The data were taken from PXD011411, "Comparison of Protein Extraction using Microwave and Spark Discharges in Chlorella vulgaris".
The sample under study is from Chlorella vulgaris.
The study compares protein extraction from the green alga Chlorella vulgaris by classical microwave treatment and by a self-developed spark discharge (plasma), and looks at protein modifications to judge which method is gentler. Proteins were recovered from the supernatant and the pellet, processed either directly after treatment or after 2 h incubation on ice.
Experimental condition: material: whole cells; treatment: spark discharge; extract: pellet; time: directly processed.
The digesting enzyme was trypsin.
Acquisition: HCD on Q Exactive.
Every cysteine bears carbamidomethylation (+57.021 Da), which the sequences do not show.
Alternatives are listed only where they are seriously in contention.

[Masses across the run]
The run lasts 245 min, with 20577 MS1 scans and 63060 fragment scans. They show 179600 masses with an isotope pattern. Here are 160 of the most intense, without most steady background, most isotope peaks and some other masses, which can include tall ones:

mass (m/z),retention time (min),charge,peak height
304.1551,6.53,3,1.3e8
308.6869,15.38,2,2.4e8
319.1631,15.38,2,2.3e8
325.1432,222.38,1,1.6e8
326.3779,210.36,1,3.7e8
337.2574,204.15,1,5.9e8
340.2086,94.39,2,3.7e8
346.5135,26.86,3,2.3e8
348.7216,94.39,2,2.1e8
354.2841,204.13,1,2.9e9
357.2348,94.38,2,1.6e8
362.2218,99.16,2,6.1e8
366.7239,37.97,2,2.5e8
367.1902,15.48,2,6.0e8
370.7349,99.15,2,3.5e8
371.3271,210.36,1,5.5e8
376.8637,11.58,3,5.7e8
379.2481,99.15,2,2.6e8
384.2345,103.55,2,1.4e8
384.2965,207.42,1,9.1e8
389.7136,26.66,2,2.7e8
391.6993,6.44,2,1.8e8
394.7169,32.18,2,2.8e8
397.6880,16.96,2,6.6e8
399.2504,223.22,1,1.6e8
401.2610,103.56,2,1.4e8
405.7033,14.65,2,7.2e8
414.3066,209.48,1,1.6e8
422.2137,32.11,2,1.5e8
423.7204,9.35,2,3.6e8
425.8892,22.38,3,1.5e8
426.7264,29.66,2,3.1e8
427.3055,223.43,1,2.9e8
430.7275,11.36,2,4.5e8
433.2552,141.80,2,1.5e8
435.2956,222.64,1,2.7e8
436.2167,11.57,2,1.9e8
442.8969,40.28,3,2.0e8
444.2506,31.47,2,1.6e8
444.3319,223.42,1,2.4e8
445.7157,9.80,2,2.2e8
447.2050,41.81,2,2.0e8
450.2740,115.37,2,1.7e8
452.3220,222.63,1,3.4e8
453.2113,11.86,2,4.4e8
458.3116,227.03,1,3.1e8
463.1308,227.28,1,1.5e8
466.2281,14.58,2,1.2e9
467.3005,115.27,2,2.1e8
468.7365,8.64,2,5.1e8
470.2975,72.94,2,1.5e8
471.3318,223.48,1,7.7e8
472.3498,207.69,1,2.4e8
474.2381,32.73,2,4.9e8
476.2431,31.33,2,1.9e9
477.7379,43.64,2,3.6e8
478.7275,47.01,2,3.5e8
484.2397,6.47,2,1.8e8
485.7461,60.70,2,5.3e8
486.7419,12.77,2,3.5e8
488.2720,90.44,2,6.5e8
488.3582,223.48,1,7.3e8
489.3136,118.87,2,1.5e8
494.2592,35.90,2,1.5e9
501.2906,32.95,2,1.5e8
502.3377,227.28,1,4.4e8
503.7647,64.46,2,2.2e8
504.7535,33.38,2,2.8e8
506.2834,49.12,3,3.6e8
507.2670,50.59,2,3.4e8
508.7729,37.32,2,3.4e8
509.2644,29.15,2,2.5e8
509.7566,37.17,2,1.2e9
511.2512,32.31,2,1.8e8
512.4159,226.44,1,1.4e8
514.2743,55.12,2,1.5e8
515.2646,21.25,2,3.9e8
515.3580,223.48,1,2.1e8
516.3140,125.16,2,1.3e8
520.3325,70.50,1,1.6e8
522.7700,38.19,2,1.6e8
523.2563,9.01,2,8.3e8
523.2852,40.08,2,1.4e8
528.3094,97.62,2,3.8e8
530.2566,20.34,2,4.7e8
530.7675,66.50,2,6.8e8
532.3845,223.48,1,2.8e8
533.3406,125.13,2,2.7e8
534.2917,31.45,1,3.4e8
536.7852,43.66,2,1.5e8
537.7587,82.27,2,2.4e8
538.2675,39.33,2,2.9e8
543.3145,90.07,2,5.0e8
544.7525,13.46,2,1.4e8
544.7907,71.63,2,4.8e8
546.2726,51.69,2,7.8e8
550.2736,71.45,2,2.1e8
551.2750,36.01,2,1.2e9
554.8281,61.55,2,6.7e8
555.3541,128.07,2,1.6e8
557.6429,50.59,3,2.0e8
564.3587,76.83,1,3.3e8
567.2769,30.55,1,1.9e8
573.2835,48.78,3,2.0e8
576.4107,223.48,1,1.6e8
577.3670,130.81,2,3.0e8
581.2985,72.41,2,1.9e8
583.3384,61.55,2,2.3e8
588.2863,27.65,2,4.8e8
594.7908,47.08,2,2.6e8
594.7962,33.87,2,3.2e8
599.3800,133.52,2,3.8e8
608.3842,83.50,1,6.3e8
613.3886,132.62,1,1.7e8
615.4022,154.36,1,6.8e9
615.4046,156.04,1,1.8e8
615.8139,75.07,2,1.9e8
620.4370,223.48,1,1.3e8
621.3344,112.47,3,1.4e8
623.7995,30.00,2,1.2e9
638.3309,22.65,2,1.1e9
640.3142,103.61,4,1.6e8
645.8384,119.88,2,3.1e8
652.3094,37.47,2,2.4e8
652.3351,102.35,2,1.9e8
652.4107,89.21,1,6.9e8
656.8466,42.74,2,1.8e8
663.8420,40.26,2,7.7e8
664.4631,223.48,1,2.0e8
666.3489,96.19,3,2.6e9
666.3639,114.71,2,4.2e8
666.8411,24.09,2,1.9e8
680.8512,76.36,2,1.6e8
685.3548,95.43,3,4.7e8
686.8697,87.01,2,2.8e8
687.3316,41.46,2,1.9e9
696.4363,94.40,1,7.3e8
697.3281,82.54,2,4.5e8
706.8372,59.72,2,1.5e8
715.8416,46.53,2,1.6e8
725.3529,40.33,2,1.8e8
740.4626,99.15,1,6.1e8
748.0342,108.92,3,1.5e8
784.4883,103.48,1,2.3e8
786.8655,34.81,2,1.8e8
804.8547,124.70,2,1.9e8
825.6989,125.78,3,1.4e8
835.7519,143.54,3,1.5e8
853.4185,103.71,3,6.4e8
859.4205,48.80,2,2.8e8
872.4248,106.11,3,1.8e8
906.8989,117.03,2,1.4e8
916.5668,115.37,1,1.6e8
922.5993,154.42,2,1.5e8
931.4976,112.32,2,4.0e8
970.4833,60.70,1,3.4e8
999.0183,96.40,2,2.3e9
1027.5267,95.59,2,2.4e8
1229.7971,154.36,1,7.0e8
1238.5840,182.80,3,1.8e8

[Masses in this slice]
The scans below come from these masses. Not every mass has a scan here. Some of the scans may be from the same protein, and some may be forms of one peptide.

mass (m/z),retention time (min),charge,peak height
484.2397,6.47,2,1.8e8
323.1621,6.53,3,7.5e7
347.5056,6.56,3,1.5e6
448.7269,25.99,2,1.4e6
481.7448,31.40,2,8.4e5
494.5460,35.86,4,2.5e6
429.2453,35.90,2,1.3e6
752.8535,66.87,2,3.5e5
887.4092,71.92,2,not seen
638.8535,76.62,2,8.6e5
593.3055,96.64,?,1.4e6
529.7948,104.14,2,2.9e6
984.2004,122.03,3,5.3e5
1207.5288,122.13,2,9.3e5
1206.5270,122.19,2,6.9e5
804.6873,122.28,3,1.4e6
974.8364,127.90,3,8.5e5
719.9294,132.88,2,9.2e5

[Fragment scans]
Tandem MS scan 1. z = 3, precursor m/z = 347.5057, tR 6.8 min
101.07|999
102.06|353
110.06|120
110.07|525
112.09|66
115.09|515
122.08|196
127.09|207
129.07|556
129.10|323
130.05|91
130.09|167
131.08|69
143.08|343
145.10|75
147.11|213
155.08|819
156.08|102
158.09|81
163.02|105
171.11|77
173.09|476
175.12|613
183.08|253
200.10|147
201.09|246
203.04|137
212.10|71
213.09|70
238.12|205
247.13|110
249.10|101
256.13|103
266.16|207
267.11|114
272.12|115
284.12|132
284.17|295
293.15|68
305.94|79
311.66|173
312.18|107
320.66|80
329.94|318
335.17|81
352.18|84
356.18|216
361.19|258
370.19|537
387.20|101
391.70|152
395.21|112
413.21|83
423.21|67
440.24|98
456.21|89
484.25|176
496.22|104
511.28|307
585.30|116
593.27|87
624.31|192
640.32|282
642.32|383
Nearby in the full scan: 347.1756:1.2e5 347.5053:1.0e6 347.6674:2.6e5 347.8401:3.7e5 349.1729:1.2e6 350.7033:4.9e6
Interpretation: EATPGTAEHK 99%
Protein: Uncharacterized protein (D9Q98_005816, A0A9D4TWI1)
What each peak is: a1 at 102.06, imm. H at 110.07, y1-H2O at 129.10, y1-NH3 at 130.09, y1 at 147.11, a2 at 173.09, b2-H2O at 183.08, b2 at 201.09, y7+++ at 247.13, y2-H2O at 266.16, b3-H2O at 284.12, y2 at 284.17, y5++ at 293.15, y7-H2O++ at 361.19, y7++ at 370.19, y3-H2O at 395.21, y3 at 413.21, b5 at 456.21, y4 at 484.25, y5 at 585.30, internal PGTAEH at 593.27, y6-H2O at 624.31, y6 at 642.32

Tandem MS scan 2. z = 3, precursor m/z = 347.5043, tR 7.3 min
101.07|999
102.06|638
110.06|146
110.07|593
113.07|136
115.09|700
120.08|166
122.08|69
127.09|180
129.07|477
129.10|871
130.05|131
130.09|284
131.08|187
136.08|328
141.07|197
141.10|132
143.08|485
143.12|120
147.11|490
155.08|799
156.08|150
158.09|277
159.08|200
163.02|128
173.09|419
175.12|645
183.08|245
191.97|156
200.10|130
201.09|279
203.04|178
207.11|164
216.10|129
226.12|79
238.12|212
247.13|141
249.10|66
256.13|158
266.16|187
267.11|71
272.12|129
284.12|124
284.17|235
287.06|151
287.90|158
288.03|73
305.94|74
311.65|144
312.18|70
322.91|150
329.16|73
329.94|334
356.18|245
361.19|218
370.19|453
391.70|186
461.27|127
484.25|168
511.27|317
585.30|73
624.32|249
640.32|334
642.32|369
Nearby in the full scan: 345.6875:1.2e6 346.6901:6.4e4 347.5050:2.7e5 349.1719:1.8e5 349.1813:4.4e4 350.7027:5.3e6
Same precursor as scan 1. Shared peaks include that scan's b2, y1, y2, y4, y5, y6, y7++ and y7+++.
Interpretation: EATPGTAEHK 99%
Protein: Uncharacterized protein (D9Q98_005816, A0A9D4TWI1)
What each peak is: a1 at 102.06, imm. H at 110.07, y1-H2O at 129.10, y1-NH3 at 130.09, y1 at 147.11, a2 at 173.09, b2-H2O at 183.08, b2 at 201.09, y3++ at 207.11, internal TPG-H2O at 238.12, y7+++ at 247.13, internal TPG at 256.13, y2-H2O at 266.16, b3-H2O at 284.12, y2 at 284.17, y7-H2O++ at 361.19, y7++ at 370.19, y4 at 484.25, y5 at 585.30, y6-H2O at 624.32, y6 at 642.32

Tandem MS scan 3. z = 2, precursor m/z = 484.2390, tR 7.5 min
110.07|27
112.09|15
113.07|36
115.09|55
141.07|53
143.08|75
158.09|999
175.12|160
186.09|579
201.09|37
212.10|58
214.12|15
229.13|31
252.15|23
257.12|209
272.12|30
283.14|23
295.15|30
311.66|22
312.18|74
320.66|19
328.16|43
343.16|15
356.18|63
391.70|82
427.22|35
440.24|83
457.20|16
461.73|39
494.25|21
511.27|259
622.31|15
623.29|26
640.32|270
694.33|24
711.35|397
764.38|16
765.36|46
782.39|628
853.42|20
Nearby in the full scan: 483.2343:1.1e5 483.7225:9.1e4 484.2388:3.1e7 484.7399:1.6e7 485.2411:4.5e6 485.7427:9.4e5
Interpretation: GAQAEQHAR 75%
What each peak is: imm. H at 110.07, imm. R-NH3 at 112.09, y1-NH3 at 158.09, y1 at 175.12, internal AE at 201.09, a3 at 229.13, b3 at 257.12, y5-H2O++ at 311.66, y5++ at 320.66, b4 at 328.16, y6++ at 356.18, b5 at 457.20, y4-NH3 at 494.25, y4 at 511.27, y5-H2O at 622.31, y5-NH3 at 623.29, y5 at 640.32, y6-NH3 at 694.33, y6 at 711.35

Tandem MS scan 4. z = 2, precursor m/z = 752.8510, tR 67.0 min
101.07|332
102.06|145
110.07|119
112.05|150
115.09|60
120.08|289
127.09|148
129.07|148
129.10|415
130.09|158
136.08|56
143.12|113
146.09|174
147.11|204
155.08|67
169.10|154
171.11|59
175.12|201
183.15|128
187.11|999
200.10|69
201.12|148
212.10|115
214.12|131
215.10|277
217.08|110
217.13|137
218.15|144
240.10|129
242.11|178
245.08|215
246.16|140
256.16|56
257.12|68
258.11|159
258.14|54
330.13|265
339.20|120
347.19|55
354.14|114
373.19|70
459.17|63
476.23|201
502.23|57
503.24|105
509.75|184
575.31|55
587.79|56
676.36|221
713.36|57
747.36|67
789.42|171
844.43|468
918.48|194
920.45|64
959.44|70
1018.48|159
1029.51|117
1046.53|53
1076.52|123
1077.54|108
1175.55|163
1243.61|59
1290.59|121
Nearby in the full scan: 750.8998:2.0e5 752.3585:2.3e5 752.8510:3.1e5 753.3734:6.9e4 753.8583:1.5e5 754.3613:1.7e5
Interpretation: DVDEQELTVEEAK 99%
Protein: TOG domain-containing protein (D9Q98_006396, A0A9D4YV99)
What each peak is: imm. Q at 101.07, imm. E at 102.06, y1-H2O at 129.10, y1-NH3 at 130.09, y1 at 147.11, a2 at 187.11, y2-NH3 at 201.12, b2 at 215.10, y2 at 218.15, b3 at 330.13, y3 at 347.19, b4 at 459.17, y4 at 476.23, y5 at 575.31, y6 at 676.36, y7 at 789.42, y8 at 918.48, y9-NH3 at 1029.51, y9 at 1046.53, y11 at 1290.59

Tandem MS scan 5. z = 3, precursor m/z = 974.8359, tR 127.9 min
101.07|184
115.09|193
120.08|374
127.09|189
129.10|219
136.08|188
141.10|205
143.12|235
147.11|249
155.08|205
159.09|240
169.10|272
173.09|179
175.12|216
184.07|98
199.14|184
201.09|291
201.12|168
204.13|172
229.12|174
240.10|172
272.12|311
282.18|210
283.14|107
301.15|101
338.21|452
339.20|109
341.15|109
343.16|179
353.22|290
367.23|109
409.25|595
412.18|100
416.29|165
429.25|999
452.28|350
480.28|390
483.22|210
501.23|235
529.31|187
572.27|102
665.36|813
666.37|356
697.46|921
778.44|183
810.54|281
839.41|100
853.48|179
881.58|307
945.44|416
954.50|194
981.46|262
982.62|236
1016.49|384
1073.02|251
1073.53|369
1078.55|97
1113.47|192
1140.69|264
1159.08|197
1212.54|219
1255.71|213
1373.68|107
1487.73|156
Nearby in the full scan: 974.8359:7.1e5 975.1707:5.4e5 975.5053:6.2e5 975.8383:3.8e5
Interpretation: AEAASAAEDEPAVVVEQDGTTALPALAVVK 99%
Protein: Uncharacterized protein (D9Q98_009406, A0A9D4TPQ8)
What each peak is: imm. Q at 101.07, y1-H2O at 129.10, y1 at 147.11, a2 at 173.09, b2 at 201.09, b3 at 272.12, internal ALP at 282.18, internal AASA at 301.15, b4 at 343.16, internal ALPA at 353.22, internal PAVV at 367.23, b5-H2O at 412.18, y4 at 416.29, internal PALAV at 452.28, b6-H2O at 483.22, b6 at 501.23, b7 at 572.27, y7 at 697.46, y8 at 810.54, y9 at 881.58, y10 at 982.62, b12 at 1113.47, y12 at 1140.69, b13 at 1212.54

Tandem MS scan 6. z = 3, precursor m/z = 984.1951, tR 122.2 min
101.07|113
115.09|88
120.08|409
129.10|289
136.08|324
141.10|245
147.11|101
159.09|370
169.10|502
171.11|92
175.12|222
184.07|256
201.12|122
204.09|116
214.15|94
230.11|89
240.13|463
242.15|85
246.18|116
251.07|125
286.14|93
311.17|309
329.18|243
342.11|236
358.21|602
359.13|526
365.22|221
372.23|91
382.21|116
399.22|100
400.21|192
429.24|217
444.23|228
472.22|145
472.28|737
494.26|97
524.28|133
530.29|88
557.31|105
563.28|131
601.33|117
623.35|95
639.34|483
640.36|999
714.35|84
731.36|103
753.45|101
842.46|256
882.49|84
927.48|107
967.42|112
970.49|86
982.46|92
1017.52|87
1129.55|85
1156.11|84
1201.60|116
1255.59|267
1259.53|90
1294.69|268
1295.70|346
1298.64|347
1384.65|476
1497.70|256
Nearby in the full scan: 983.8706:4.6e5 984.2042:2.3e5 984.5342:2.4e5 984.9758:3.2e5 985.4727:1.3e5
Interpretation: ASGLAPAAPPPEAAPALTAPAAAAAAVAATAPGGK via the M+2 peak 90%
Protein: TOG domain-containing protein (D9Q98_006396, A0A9D4YV99)
What each peak is: y1-H2O at 129.10, y1 at 147.11, internal APA at 240.13, internal GLA at 242.15, b4-H2O at 311.17, b4 at 329.18, y4 at 358.21, a5 at 372.23, b5-H2O at 382.21, b5 at 400.21, y5 at 429.24, y6 at 530.29, internal PPPEAA at 563.28, y7 at 601.33, b8 at 639.34, y10 at 842.46, b14 at 1201.60, y16 at 1294.69, y16 isotope at 1295.70

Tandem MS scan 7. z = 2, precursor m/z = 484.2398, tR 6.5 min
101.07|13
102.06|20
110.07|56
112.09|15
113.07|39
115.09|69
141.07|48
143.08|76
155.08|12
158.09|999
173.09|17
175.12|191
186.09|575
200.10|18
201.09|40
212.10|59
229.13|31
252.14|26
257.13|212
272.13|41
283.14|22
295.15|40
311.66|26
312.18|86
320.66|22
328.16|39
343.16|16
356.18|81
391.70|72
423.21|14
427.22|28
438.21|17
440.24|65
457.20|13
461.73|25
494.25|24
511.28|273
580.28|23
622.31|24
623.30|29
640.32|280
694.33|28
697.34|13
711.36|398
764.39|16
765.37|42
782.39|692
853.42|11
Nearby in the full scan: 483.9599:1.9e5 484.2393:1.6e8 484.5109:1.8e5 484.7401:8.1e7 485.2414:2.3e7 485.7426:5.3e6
Interpretation: GAAQEQHAR 90%
Protein: ShKT domain-containing protein (D9Q98_003074, A0A9D4YZF6)
What each peak is: a2 at 101.07, imm. E at 102.06, imm. H at 110.07, imm. R-NH3 at 112.09, internal AA-CO at 115.09, internal AA at 143.08, y1-NH3 at 158.09, y1 at 175.12, b3 at 200.10, y2-NH3 at 229.13, y5-H2O++ at 311.66, y5++ at 320.66, b4 at 328.16, b5 at 457.20, y4-NH3 at 494.25, y4 at 511.28, y5-H2O at 622.31, y5-NH3 at 623.30, y5 at 640.32

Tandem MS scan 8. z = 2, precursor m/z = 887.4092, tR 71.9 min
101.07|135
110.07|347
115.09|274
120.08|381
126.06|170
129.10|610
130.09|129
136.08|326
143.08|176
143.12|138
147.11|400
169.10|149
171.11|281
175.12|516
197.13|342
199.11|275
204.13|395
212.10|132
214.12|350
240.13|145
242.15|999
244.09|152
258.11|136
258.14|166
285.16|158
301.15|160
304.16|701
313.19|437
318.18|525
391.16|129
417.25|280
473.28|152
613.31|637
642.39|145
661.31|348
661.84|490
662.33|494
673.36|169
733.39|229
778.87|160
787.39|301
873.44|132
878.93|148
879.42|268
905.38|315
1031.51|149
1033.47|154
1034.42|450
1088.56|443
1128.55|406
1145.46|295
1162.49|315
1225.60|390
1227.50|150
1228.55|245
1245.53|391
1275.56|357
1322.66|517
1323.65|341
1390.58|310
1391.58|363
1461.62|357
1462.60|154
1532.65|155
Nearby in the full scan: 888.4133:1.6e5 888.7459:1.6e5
Interpretation: AAVAADLQEEDELDER 99%
Protein: TOG domain-containing protein (D9Q98_006396, A0A9D4YV99)
What each peak is: imm. Q at 101.07, a2 at 115.09, b2 at 143.08, y1 at 175.12, b3 at 242.15, internal AAD at 258.11, y2 at 304.16, b4 at 313.19, y5 at 661.31, y7 at 905.38, y8 at 1034.42, y9-NH3 at 1145.46, y9 at 1162.49, y10 at 1275.56, y11 at 1390.58, y11 isotope at 1391.58, y12 at 1461.62, y13 at 1532.65

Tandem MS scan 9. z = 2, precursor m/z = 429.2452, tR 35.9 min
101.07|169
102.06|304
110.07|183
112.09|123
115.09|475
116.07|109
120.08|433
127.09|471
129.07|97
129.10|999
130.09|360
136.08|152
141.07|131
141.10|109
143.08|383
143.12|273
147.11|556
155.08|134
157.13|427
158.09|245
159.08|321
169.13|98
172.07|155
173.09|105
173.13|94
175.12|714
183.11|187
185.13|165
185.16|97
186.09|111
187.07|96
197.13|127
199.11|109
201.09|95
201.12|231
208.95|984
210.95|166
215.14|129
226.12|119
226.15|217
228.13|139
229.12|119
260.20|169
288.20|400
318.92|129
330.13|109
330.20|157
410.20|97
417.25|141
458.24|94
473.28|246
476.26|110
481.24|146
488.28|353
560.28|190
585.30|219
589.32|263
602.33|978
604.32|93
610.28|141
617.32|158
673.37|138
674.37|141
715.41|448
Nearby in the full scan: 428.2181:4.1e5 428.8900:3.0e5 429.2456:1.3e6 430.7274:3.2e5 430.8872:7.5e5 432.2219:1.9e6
Interpretation: AALNAELR 98%
Protein: t-SNARE coiled-coil homology domain-containing protein (D9Q98_000648, A0A9D4TZN3)
What each peak is: imm. E at 102.06, imm. R-NH3 at 112.09, a2 at 115.09, b2 at 143.08, y1-NH3 at 158.09, y1 at 175.12, y2 at 288.20, y3 at 417.25, y4 at 488.28, y5-NH3 at 585.30, y5 at 602.33, y6 at 715.41

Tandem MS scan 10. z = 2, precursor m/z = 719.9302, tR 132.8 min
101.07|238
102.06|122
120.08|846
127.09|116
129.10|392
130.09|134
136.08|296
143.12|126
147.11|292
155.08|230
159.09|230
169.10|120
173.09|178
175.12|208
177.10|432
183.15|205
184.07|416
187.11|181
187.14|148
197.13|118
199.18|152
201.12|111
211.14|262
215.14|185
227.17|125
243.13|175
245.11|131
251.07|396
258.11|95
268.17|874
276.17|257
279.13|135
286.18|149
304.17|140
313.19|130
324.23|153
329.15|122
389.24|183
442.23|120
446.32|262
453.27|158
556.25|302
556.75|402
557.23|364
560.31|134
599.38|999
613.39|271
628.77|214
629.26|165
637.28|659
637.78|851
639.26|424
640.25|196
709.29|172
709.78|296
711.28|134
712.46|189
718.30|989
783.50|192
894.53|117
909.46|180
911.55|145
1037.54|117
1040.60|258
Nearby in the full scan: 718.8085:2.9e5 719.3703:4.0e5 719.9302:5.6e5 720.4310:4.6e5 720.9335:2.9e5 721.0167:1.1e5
Interpretation: ATLLEQAIPLLEK 99%
Protein: t-SNARE coiled-coil homology domain-containing protein (D9Q98_000648, A0A9D4TZN3)
What each peak is: imm. Q at 101.07, imm. E at 102.06, y1-H2O at 129.10, y1-NH3 at 130.09, y1 at 147.11, b2-H2O at 155.08, b2 at 173.09, b3-H2O at 268.17, b3 at 286.18, internal QAI at 313.19, internal IPL at 324.23, internal EQA at 329.15, y3 at 389.24, internal LEQA at 442.23, internal PLLE at 453.27, y5 at 599.38, y6 at 712.46, y7 at 783.50, y8-NH3 at 894.53, y8 at 911.55, y9 at 1040.60

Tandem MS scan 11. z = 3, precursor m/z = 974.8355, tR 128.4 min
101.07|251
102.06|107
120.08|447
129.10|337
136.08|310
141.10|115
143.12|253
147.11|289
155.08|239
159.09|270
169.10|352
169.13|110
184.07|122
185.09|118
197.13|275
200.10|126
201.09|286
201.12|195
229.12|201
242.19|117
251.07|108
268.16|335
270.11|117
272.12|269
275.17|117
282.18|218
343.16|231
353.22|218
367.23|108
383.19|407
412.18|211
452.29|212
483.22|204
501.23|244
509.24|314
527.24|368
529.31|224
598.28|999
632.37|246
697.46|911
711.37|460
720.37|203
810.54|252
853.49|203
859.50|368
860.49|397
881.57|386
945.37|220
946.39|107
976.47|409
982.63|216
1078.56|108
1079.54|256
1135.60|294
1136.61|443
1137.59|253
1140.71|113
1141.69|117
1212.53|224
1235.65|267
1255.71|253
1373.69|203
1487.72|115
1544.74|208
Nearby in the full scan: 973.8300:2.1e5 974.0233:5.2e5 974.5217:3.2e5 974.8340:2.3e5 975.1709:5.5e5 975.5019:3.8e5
Same precursor as scan 5. The peaks in common include scan 5's b6, b13, y1, y7, y8, y9, y10 and y12.
Interpretation: AEAASAAEDEPAVVVEQDGTTALPALAVVK 90%
Protein: Uncharacterized protein (D9Q98_009406, A0A9D4TPQ8)
What each peak is: imm. Q at 101.07, imm. E at 102.06, y1-H2O at 129.10, y1 at 147.11, b2 at 201.09, internal PAV at 268.16, b3 at 272.12, internal ALP at 282.18, b4 at 343.16, internal ALPA at 353.22, internal PAVV at 367.23, b5-H2O at 412.18, internal PALAV at 452.29, b6-H2O at 483.22, b6 at 501.23, y7 at 697.46, y8 at 810.54, y9 at 881.57, b10 at 945.37, y10 at 982.63, y12 at 1140.71, b13 at 1212.53, y13 at 1255.71

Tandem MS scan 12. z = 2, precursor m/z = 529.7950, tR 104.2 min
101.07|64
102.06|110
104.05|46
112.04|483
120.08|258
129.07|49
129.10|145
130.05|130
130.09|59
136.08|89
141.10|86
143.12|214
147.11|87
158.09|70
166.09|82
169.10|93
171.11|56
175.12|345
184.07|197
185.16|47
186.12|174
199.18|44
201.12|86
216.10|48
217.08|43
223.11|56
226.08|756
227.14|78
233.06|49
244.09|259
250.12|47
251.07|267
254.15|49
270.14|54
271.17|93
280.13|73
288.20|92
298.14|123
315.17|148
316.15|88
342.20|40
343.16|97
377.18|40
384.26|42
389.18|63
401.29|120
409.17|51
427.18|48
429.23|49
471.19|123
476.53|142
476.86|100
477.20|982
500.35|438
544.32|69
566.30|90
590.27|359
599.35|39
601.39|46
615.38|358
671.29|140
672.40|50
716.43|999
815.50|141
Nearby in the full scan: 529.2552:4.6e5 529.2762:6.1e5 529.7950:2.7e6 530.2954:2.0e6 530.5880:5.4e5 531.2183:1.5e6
Interpretation: (+42.01)-SNVTDVLLR 99%
Protein: t-SNARE coiled-coil homology domain-containing protein (D9Q98_000648, A0A9D4TZN3)
What each peak is: a1 at 102.06, b1 at 130.05, y1-NH3 at 158.09, y1 at 175.12, internal VT at 201.12, a2 at 216.10, internal TD at 217.08, b2-H2O at 226.08, b2 at 244.09, y2-NH3 at 271.17, y2 at 288.20, internal VTD-H2O at 298.14, a3 at 315.17, internal VTD at 316.15, b3 at 343.16, y3-NH3 at 384.26, y3 at 401.29, b4-NH3 at 427.18, internal TDVL at 429.23, y4 at 500.35, y5 at 615.38, y6 at 716.43, y7 at 815.50

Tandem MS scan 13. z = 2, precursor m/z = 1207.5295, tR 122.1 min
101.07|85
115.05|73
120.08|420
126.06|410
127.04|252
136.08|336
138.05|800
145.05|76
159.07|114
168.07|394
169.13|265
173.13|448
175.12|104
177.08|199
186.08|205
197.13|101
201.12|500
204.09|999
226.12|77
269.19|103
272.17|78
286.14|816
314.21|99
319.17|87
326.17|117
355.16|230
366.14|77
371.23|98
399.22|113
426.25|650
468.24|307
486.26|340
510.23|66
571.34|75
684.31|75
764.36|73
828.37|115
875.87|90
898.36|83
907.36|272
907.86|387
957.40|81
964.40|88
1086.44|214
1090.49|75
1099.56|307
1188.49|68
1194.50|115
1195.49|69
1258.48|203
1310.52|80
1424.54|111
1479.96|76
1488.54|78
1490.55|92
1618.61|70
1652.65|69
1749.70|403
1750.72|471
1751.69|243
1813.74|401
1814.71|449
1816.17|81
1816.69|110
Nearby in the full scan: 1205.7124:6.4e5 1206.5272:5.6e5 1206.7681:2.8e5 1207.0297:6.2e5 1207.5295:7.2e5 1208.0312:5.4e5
Interpretation: SILGDLPVEDDGDEEGSAFM(+15.99)GSR via the M+2 peak 99%
Protein: TOG domain-containing protein (D9Q98_006396, A0A9D4YV99)
What each peak is: imm. F at 120.08, a2 at 173.13, y1 at 175.12, b2 at 201.12, internal LGD at 286.14, b3 at 314.21, y3 at 319.17, internal DLP at 326.17, b4 at 371.23, internal ILGD at 399.22, b5-H2O at 468.24, b5 at 486.26, y6 at 684.31, y8-CH4SO at 764.36, y8 at 828.37, y17-H2O++ at 898.36, y17++ at 907.36, y17++ isotope at 907.86, y9 at 957.40, y10 at 1086.44, y12-CH4SO at 1194.50, y12 at 1258.48, y14-CH4SO at 1424.54, y14 at 1488.54, y16-CH4SO at 1652.65, y17-CH4SO at 1749.70, y17-CH4SO isotope at 1750.72, y17 at 1813.74

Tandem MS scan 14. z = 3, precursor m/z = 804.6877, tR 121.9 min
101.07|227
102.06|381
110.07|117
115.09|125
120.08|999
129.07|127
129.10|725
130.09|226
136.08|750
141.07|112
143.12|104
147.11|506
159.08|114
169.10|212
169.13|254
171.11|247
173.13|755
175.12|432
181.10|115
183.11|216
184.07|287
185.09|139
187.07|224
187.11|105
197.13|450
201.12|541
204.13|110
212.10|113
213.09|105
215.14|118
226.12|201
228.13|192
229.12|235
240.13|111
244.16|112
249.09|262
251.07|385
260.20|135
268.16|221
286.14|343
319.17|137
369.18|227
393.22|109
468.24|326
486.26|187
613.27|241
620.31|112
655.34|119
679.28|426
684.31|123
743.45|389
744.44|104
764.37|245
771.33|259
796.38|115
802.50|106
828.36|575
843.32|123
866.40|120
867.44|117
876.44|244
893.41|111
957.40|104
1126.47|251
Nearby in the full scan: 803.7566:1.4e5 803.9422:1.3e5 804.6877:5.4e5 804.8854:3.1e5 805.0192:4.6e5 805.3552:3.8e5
Interpretation: SILGDLPVEDDGDEEGSAFM(+15.99)GSR 90%
Protein: TOG domain-containing protein (D9Q98_006396, A0A9D4YV99)
What each peak is: imm. E at 102.06, imm. F at 120.08, a2 at 173.13, y1 at 175.12, b2-H2O at 183.11, b2 at 201.12, internal LGD at 286.14, y3 at 319.17, b5-H2O at 468.24, b5 at 486.26, y5 at 613.27, y6-CH4SO at 620.31, y6 at 684.31, y8-CH4SO at 764.37, y7 at 771.33, y8 at 828.36, y9-CH4SO at 893.41, y9 at 957.40

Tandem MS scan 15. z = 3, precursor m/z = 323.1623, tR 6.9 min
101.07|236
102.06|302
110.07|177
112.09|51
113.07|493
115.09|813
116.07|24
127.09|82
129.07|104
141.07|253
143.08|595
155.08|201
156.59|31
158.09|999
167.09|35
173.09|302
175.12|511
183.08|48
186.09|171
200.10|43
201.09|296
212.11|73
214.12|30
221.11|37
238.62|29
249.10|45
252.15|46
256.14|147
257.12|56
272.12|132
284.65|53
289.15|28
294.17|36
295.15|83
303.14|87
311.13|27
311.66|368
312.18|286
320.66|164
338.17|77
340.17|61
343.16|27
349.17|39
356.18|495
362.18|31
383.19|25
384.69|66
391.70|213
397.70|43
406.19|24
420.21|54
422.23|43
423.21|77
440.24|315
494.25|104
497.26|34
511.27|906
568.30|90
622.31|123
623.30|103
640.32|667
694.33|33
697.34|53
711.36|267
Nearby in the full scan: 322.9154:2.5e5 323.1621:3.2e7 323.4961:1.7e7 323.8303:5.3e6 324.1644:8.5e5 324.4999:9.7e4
Interpretation: GAAQEQAHR 45%; GAAQEQHAR 30%
What each peak is, taking the likeliest candidate: a2 at 101.07, imm. E at 102.06, imm. H at 110.07, imm. R-NH3 at 112.09, internal AA-CO at 115.09, b2 at 129.07, internal AA at 143.08, y2++ at 156.59, y1-NH3 at 158.09, y1 at 175.12, b3 at 200.10, y4++ at 256.14, y2-H2O at 294.17, y2-NH3 at 295.15, b4-NH3 at 311.13, y5-H2O++ at 311.66, y2 at 312.18, y5++ at 320.66, y6++ at 384.69, y7++ at 420.21, y4-NH3 at 494.25, y4 at 511.27, y5-H2O at 622.31, y5 at 640.32

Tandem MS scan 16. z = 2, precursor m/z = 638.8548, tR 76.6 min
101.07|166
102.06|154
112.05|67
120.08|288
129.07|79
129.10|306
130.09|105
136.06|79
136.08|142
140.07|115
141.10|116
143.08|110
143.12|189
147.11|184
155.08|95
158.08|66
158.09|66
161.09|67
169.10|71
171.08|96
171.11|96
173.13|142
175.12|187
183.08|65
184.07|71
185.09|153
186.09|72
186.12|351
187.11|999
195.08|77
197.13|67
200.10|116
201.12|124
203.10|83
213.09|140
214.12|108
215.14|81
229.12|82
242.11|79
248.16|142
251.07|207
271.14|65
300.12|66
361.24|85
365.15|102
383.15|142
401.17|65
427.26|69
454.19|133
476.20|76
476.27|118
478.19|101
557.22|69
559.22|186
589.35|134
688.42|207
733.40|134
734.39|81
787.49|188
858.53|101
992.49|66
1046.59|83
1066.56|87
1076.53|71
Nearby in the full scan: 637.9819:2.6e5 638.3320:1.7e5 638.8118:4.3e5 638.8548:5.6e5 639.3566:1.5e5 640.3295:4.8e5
Interpretation: ETSTAVVIDITK 99%
Protein: Large ribosomal subunit protein uL15/eL18 domain-containing protein (D9Q98_005542, A0A9D4TM95)
What each peak is: a1 at 102.06, y1-H2O at 129.10, y1-NH3 at 130.09, y1 at 147.11, a2 at 203.10, b2-H2O at 213.09, y2 at 248.16, b3-H2O at 300.12, y3 at 361.24, b4-H2O at 401.17, internal VVID at 427.26, y4 at 476.27, y5 at 589.35, y6 at 688.42, y7 at 787.49, y8 at 858.53

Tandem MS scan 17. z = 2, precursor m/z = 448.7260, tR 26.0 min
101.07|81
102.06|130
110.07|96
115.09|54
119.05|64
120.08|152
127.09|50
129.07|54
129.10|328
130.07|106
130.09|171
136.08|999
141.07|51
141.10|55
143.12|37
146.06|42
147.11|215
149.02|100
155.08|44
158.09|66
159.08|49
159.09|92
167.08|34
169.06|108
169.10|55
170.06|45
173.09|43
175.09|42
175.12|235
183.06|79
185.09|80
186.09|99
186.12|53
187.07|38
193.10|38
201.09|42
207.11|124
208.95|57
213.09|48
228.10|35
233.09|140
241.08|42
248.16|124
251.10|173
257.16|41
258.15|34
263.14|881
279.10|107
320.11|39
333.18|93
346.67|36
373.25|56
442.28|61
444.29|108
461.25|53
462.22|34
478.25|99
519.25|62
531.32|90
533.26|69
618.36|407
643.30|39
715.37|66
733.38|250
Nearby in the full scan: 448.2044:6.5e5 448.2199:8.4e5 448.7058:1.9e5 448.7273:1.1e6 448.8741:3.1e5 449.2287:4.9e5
Interpretation: YDSSAVVR 99%
Protein: t-SNARE coiled-coil homology domain-containing protein (D9Q98_000648, A0A9D4TZN3)
What each peak is: imm. Y at 136.08, y1-NH3 at 158.09, y1 at 175.12, a2 at 251.10, y2-NH3 at 257.16, internal SAV at 258.15, b2 at 279.10, y3 at 373.25, y4 at 444.29, y5 at 531.32, y6 at 618.36, y7-H2O at 715.37, y7 at 733.38

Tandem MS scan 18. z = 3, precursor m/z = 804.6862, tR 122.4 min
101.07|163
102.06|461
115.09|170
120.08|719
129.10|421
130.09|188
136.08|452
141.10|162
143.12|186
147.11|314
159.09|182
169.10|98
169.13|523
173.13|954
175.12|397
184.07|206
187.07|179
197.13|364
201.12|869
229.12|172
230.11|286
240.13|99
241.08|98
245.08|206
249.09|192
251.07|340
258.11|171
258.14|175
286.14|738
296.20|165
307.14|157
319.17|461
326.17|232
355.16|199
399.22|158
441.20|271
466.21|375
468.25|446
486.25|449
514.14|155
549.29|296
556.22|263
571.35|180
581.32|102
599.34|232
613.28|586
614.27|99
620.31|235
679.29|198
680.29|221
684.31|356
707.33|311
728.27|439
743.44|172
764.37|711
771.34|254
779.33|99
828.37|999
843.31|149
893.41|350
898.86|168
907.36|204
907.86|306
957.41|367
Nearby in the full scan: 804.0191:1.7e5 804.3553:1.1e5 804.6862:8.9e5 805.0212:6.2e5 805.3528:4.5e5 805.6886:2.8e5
Same precursor as scan 14. The peaks in common include scan 14's b5, y1, y3, y5, y6, y7, y8 and y9.
Interpretation: SILGDLPVEDDGDEEGSAFM(+15.99)GSR 99%
Protein: TOG domain-containing protein (D9Q98_006396, A0A9D4YV99)
What each peak is: imm. E at 102.06, imm. F at 120.08, internal PV-CO at 169.13, a2 at 173.13, y1 at 175.12, internal EG at 187.07, internal PV at 197.13, b2 at 201.12, internal DL at 229.12, internal ED at 245.08, internal LGD at 286.14, b3-H2O at 296.20, y5++ at 307.14, y3 at 319.17, internal DLP at 326.17, internal ILGD at 399.22, internal PVED at 441.20, y4 at 466.21, b5-H2O at 468.25, b5 at 486.25, internal PVEDD at 556.22, a6 at 571.35, b6-H2O at 581.32, b6 at 599.34, y5 at 613.28, y6 at 684.31, y8-CH4SO at 764.37, y7 at 771.34, y8 at 828.37, y9-CH4SO at 893.41, y17-NH3++ at 898.86, y17++ at 907.36, y17++ isotope at 907.86, y9 at 957.41

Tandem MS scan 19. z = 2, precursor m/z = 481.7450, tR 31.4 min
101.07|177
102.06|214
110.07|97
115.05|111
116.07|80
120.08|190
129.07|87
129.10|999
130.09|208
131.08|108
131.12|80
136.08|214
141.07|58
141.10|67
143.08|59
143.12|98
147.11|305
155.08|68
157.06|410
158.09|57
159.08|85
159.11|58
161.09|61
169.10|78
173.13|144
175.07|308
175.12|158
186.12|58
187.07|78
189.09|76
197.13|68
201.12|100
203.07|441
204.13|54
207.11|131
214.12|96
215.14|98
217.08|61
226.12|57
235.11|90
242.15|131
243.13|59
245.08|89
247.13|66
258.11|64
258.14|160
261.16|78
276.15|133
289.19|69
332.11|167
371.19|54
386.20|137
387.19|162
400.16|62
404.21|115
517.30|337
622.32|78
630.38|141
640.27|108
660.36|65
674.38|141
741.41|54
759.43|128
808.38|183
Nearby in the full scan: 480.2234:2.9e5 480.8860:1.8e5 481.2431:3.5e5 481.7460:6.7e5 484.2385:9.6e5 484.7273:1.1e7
Interpretation: SDEILQEK via the M+1 peak 99%
Protein: t-SNARE coiled-coil homology domain-containing protein (D9Q98_000648, A0A9D4TZN3)
What each peak is: imm. Q at 101.07, imm. E at 102.06, y1-H2O at 129.10, y1-NH3 at 130.09, y1 at 147.11, a2 at 175.07, b2 at 203.07, y2-H2O at 258.14, y2 at 276.15, b3 at 332.11, internal LQE at 371.19, y3-H2O at 386.20, y3-NH3 at 387.19, y3 at 404.21, y4 at 517.30, y5 at 630.38, y6-H2O at 741.41, y6 at 759.43

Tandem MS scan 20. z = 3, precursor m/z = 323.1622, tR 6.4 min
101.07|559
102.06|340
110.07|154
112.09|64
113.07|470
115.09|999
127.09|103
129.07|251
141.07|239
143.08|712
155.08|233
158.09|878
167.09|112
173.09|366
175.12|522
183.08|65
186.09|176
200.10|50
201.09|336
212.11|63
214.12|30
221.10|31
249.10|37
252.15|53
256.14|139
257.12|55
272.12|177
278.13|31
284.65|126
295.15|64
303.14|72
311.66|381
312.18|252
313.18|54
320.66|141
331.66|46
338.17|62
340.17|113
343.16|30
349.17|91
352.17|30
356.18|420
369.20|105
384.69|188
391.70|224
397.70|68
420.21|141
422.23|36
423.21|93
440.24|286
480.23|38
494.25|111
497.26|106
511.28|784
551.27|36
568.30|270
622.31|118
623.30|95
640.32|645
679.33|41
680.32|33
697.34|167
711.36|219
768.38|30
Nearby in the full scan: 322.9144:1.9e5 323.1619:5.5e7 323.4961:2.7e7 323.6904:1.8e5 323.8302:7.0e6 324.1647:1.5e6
The same neutral mass as scan 7, in a different charge state and at about the same time. The peaks in common include scan 7's b3, y1, y4, y5 and y5++.
Interpretation: GAAQEQHAR 90%; GAAQEQAHR 5%
Protein: ShKT domain-containing protein (D9Q98_003074, A0A9D4YZF6)
What each peak is, taking the likeliest candidate: a2 at 101.07, imm. E at 102.06, imm. H at 110.07, imm. R-NH3 at 112.09, internal AA-CO at 115.09, b2 at 129.07, internal AA at 143.08, y1-NH3 at 158.09, y1 at 175.12, b3 at 200.10, y4++ at 256.14, y5-H2O++ at 311.66, y5++ at 320.66, y6++ at 384.69, y7++ at 420.21, y4-NH3 at 494.25, y4 at 511.28, y5-H2O at 622.31, y5 at 640.32, y6 at 768.38

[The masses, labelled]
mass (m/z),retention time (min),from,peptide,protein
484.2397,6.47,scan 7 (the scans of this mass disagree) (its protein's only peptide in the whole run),GAAQEQHAR,ShKT domain-containing protein (A0A9D4YZF6) (rests on one peptide)
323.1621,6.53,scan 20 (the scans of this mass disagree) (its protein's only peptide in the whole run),GAAQEQHAR,ShKT domain-containing protein (A0A9D4YZF6) (rests on one peptide)
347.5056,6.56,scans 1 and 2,EATPGTAEHK,Uncharacterized protein (A0A9D4TWI1)
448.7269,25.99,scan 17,YDSSAVVR,t-SNARE coiled-coil homology domain-containing protein (A0A9D4TZN3)
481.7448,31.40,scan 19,SDEILQEK via the M+1 peak,t-SNARE coiled-coil homology domain-containing protein (A0A9D4TZN3)
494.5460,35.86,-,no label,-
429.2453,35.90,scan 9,AALNAELR,t-SNARE coiled-coil homology domain-containing protein (A0A9D4TZN3)
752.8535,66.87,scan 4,DVDEQELTVEEAK,TOG domain-containing protein (A0A9D4YV99)
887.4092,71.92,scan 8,AAVAADLQEEDELDER,TOG domain-containing protein (A0A9D4YV99)
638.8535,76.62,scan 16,ETSTAVVIDITK,Large ribosomal subunit protein uL15/eL18 domain-containing protein (A0A9D4TM95)
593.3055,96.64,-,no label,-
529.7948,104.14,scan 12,(+42.01)-SNVTDVLLR,t-SNARE coiled-coil homology domain-containing protein (A0A9D4TZN3)
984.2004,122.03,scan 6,ASGLAPAAPPPEAAPALTAPAAAAAAVAATAPGGK via the M+2 peak,TOG domain-containing protein (A0A9D4YV99)
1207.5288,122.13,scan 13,SILGDLPVEDDGDEEGSAFM(+15.99)GSR via the M+2 peak,TOG domain-containing protein (A0A9D4YV99)
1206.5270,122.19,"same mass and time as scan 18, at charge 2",SILGDLPVEDDGDEEGSAFM(+15.99)GSR,TOG domain-containing protein (A0A9D4YV99)
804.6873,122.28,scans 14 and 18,SILGDLPVEDDGDEEGSAFM(+15.99)GSR,TOG domain-containing protein (A0A9D4YV99)
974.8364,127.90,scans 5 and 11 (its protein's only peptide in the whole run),AEAASAAEDEPAVVVEQDGTTALPALAVVK,Uncharacterized protein (A0A9D4TPQ8) (rests on one peptide)
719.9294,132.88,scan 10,ATLLEQAIPLLEK,t-SNARE coiled-coil homology domain-containing protein (A0A9D4TZN3)

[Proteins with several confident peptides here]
- Scans 4, 6, 8, 13, 14 and 18: 4 peptides of TOG domain-containing protein (D9Q98_006396, A0A9D4YV99). These scans cover residues 22-37, 53-75, 159-193 and 472-484 of its 1296 residues.
- Scans 9, 10, 12, 17 and 19: 5 peptides of t-SNARE coiled-coil homology domain-containing protein (D9Q98_000648, A0A9D4TZN3). These scans cover residues 2-10, 21-28, 53-60, 66-73 and 77-89 of its 268 residues.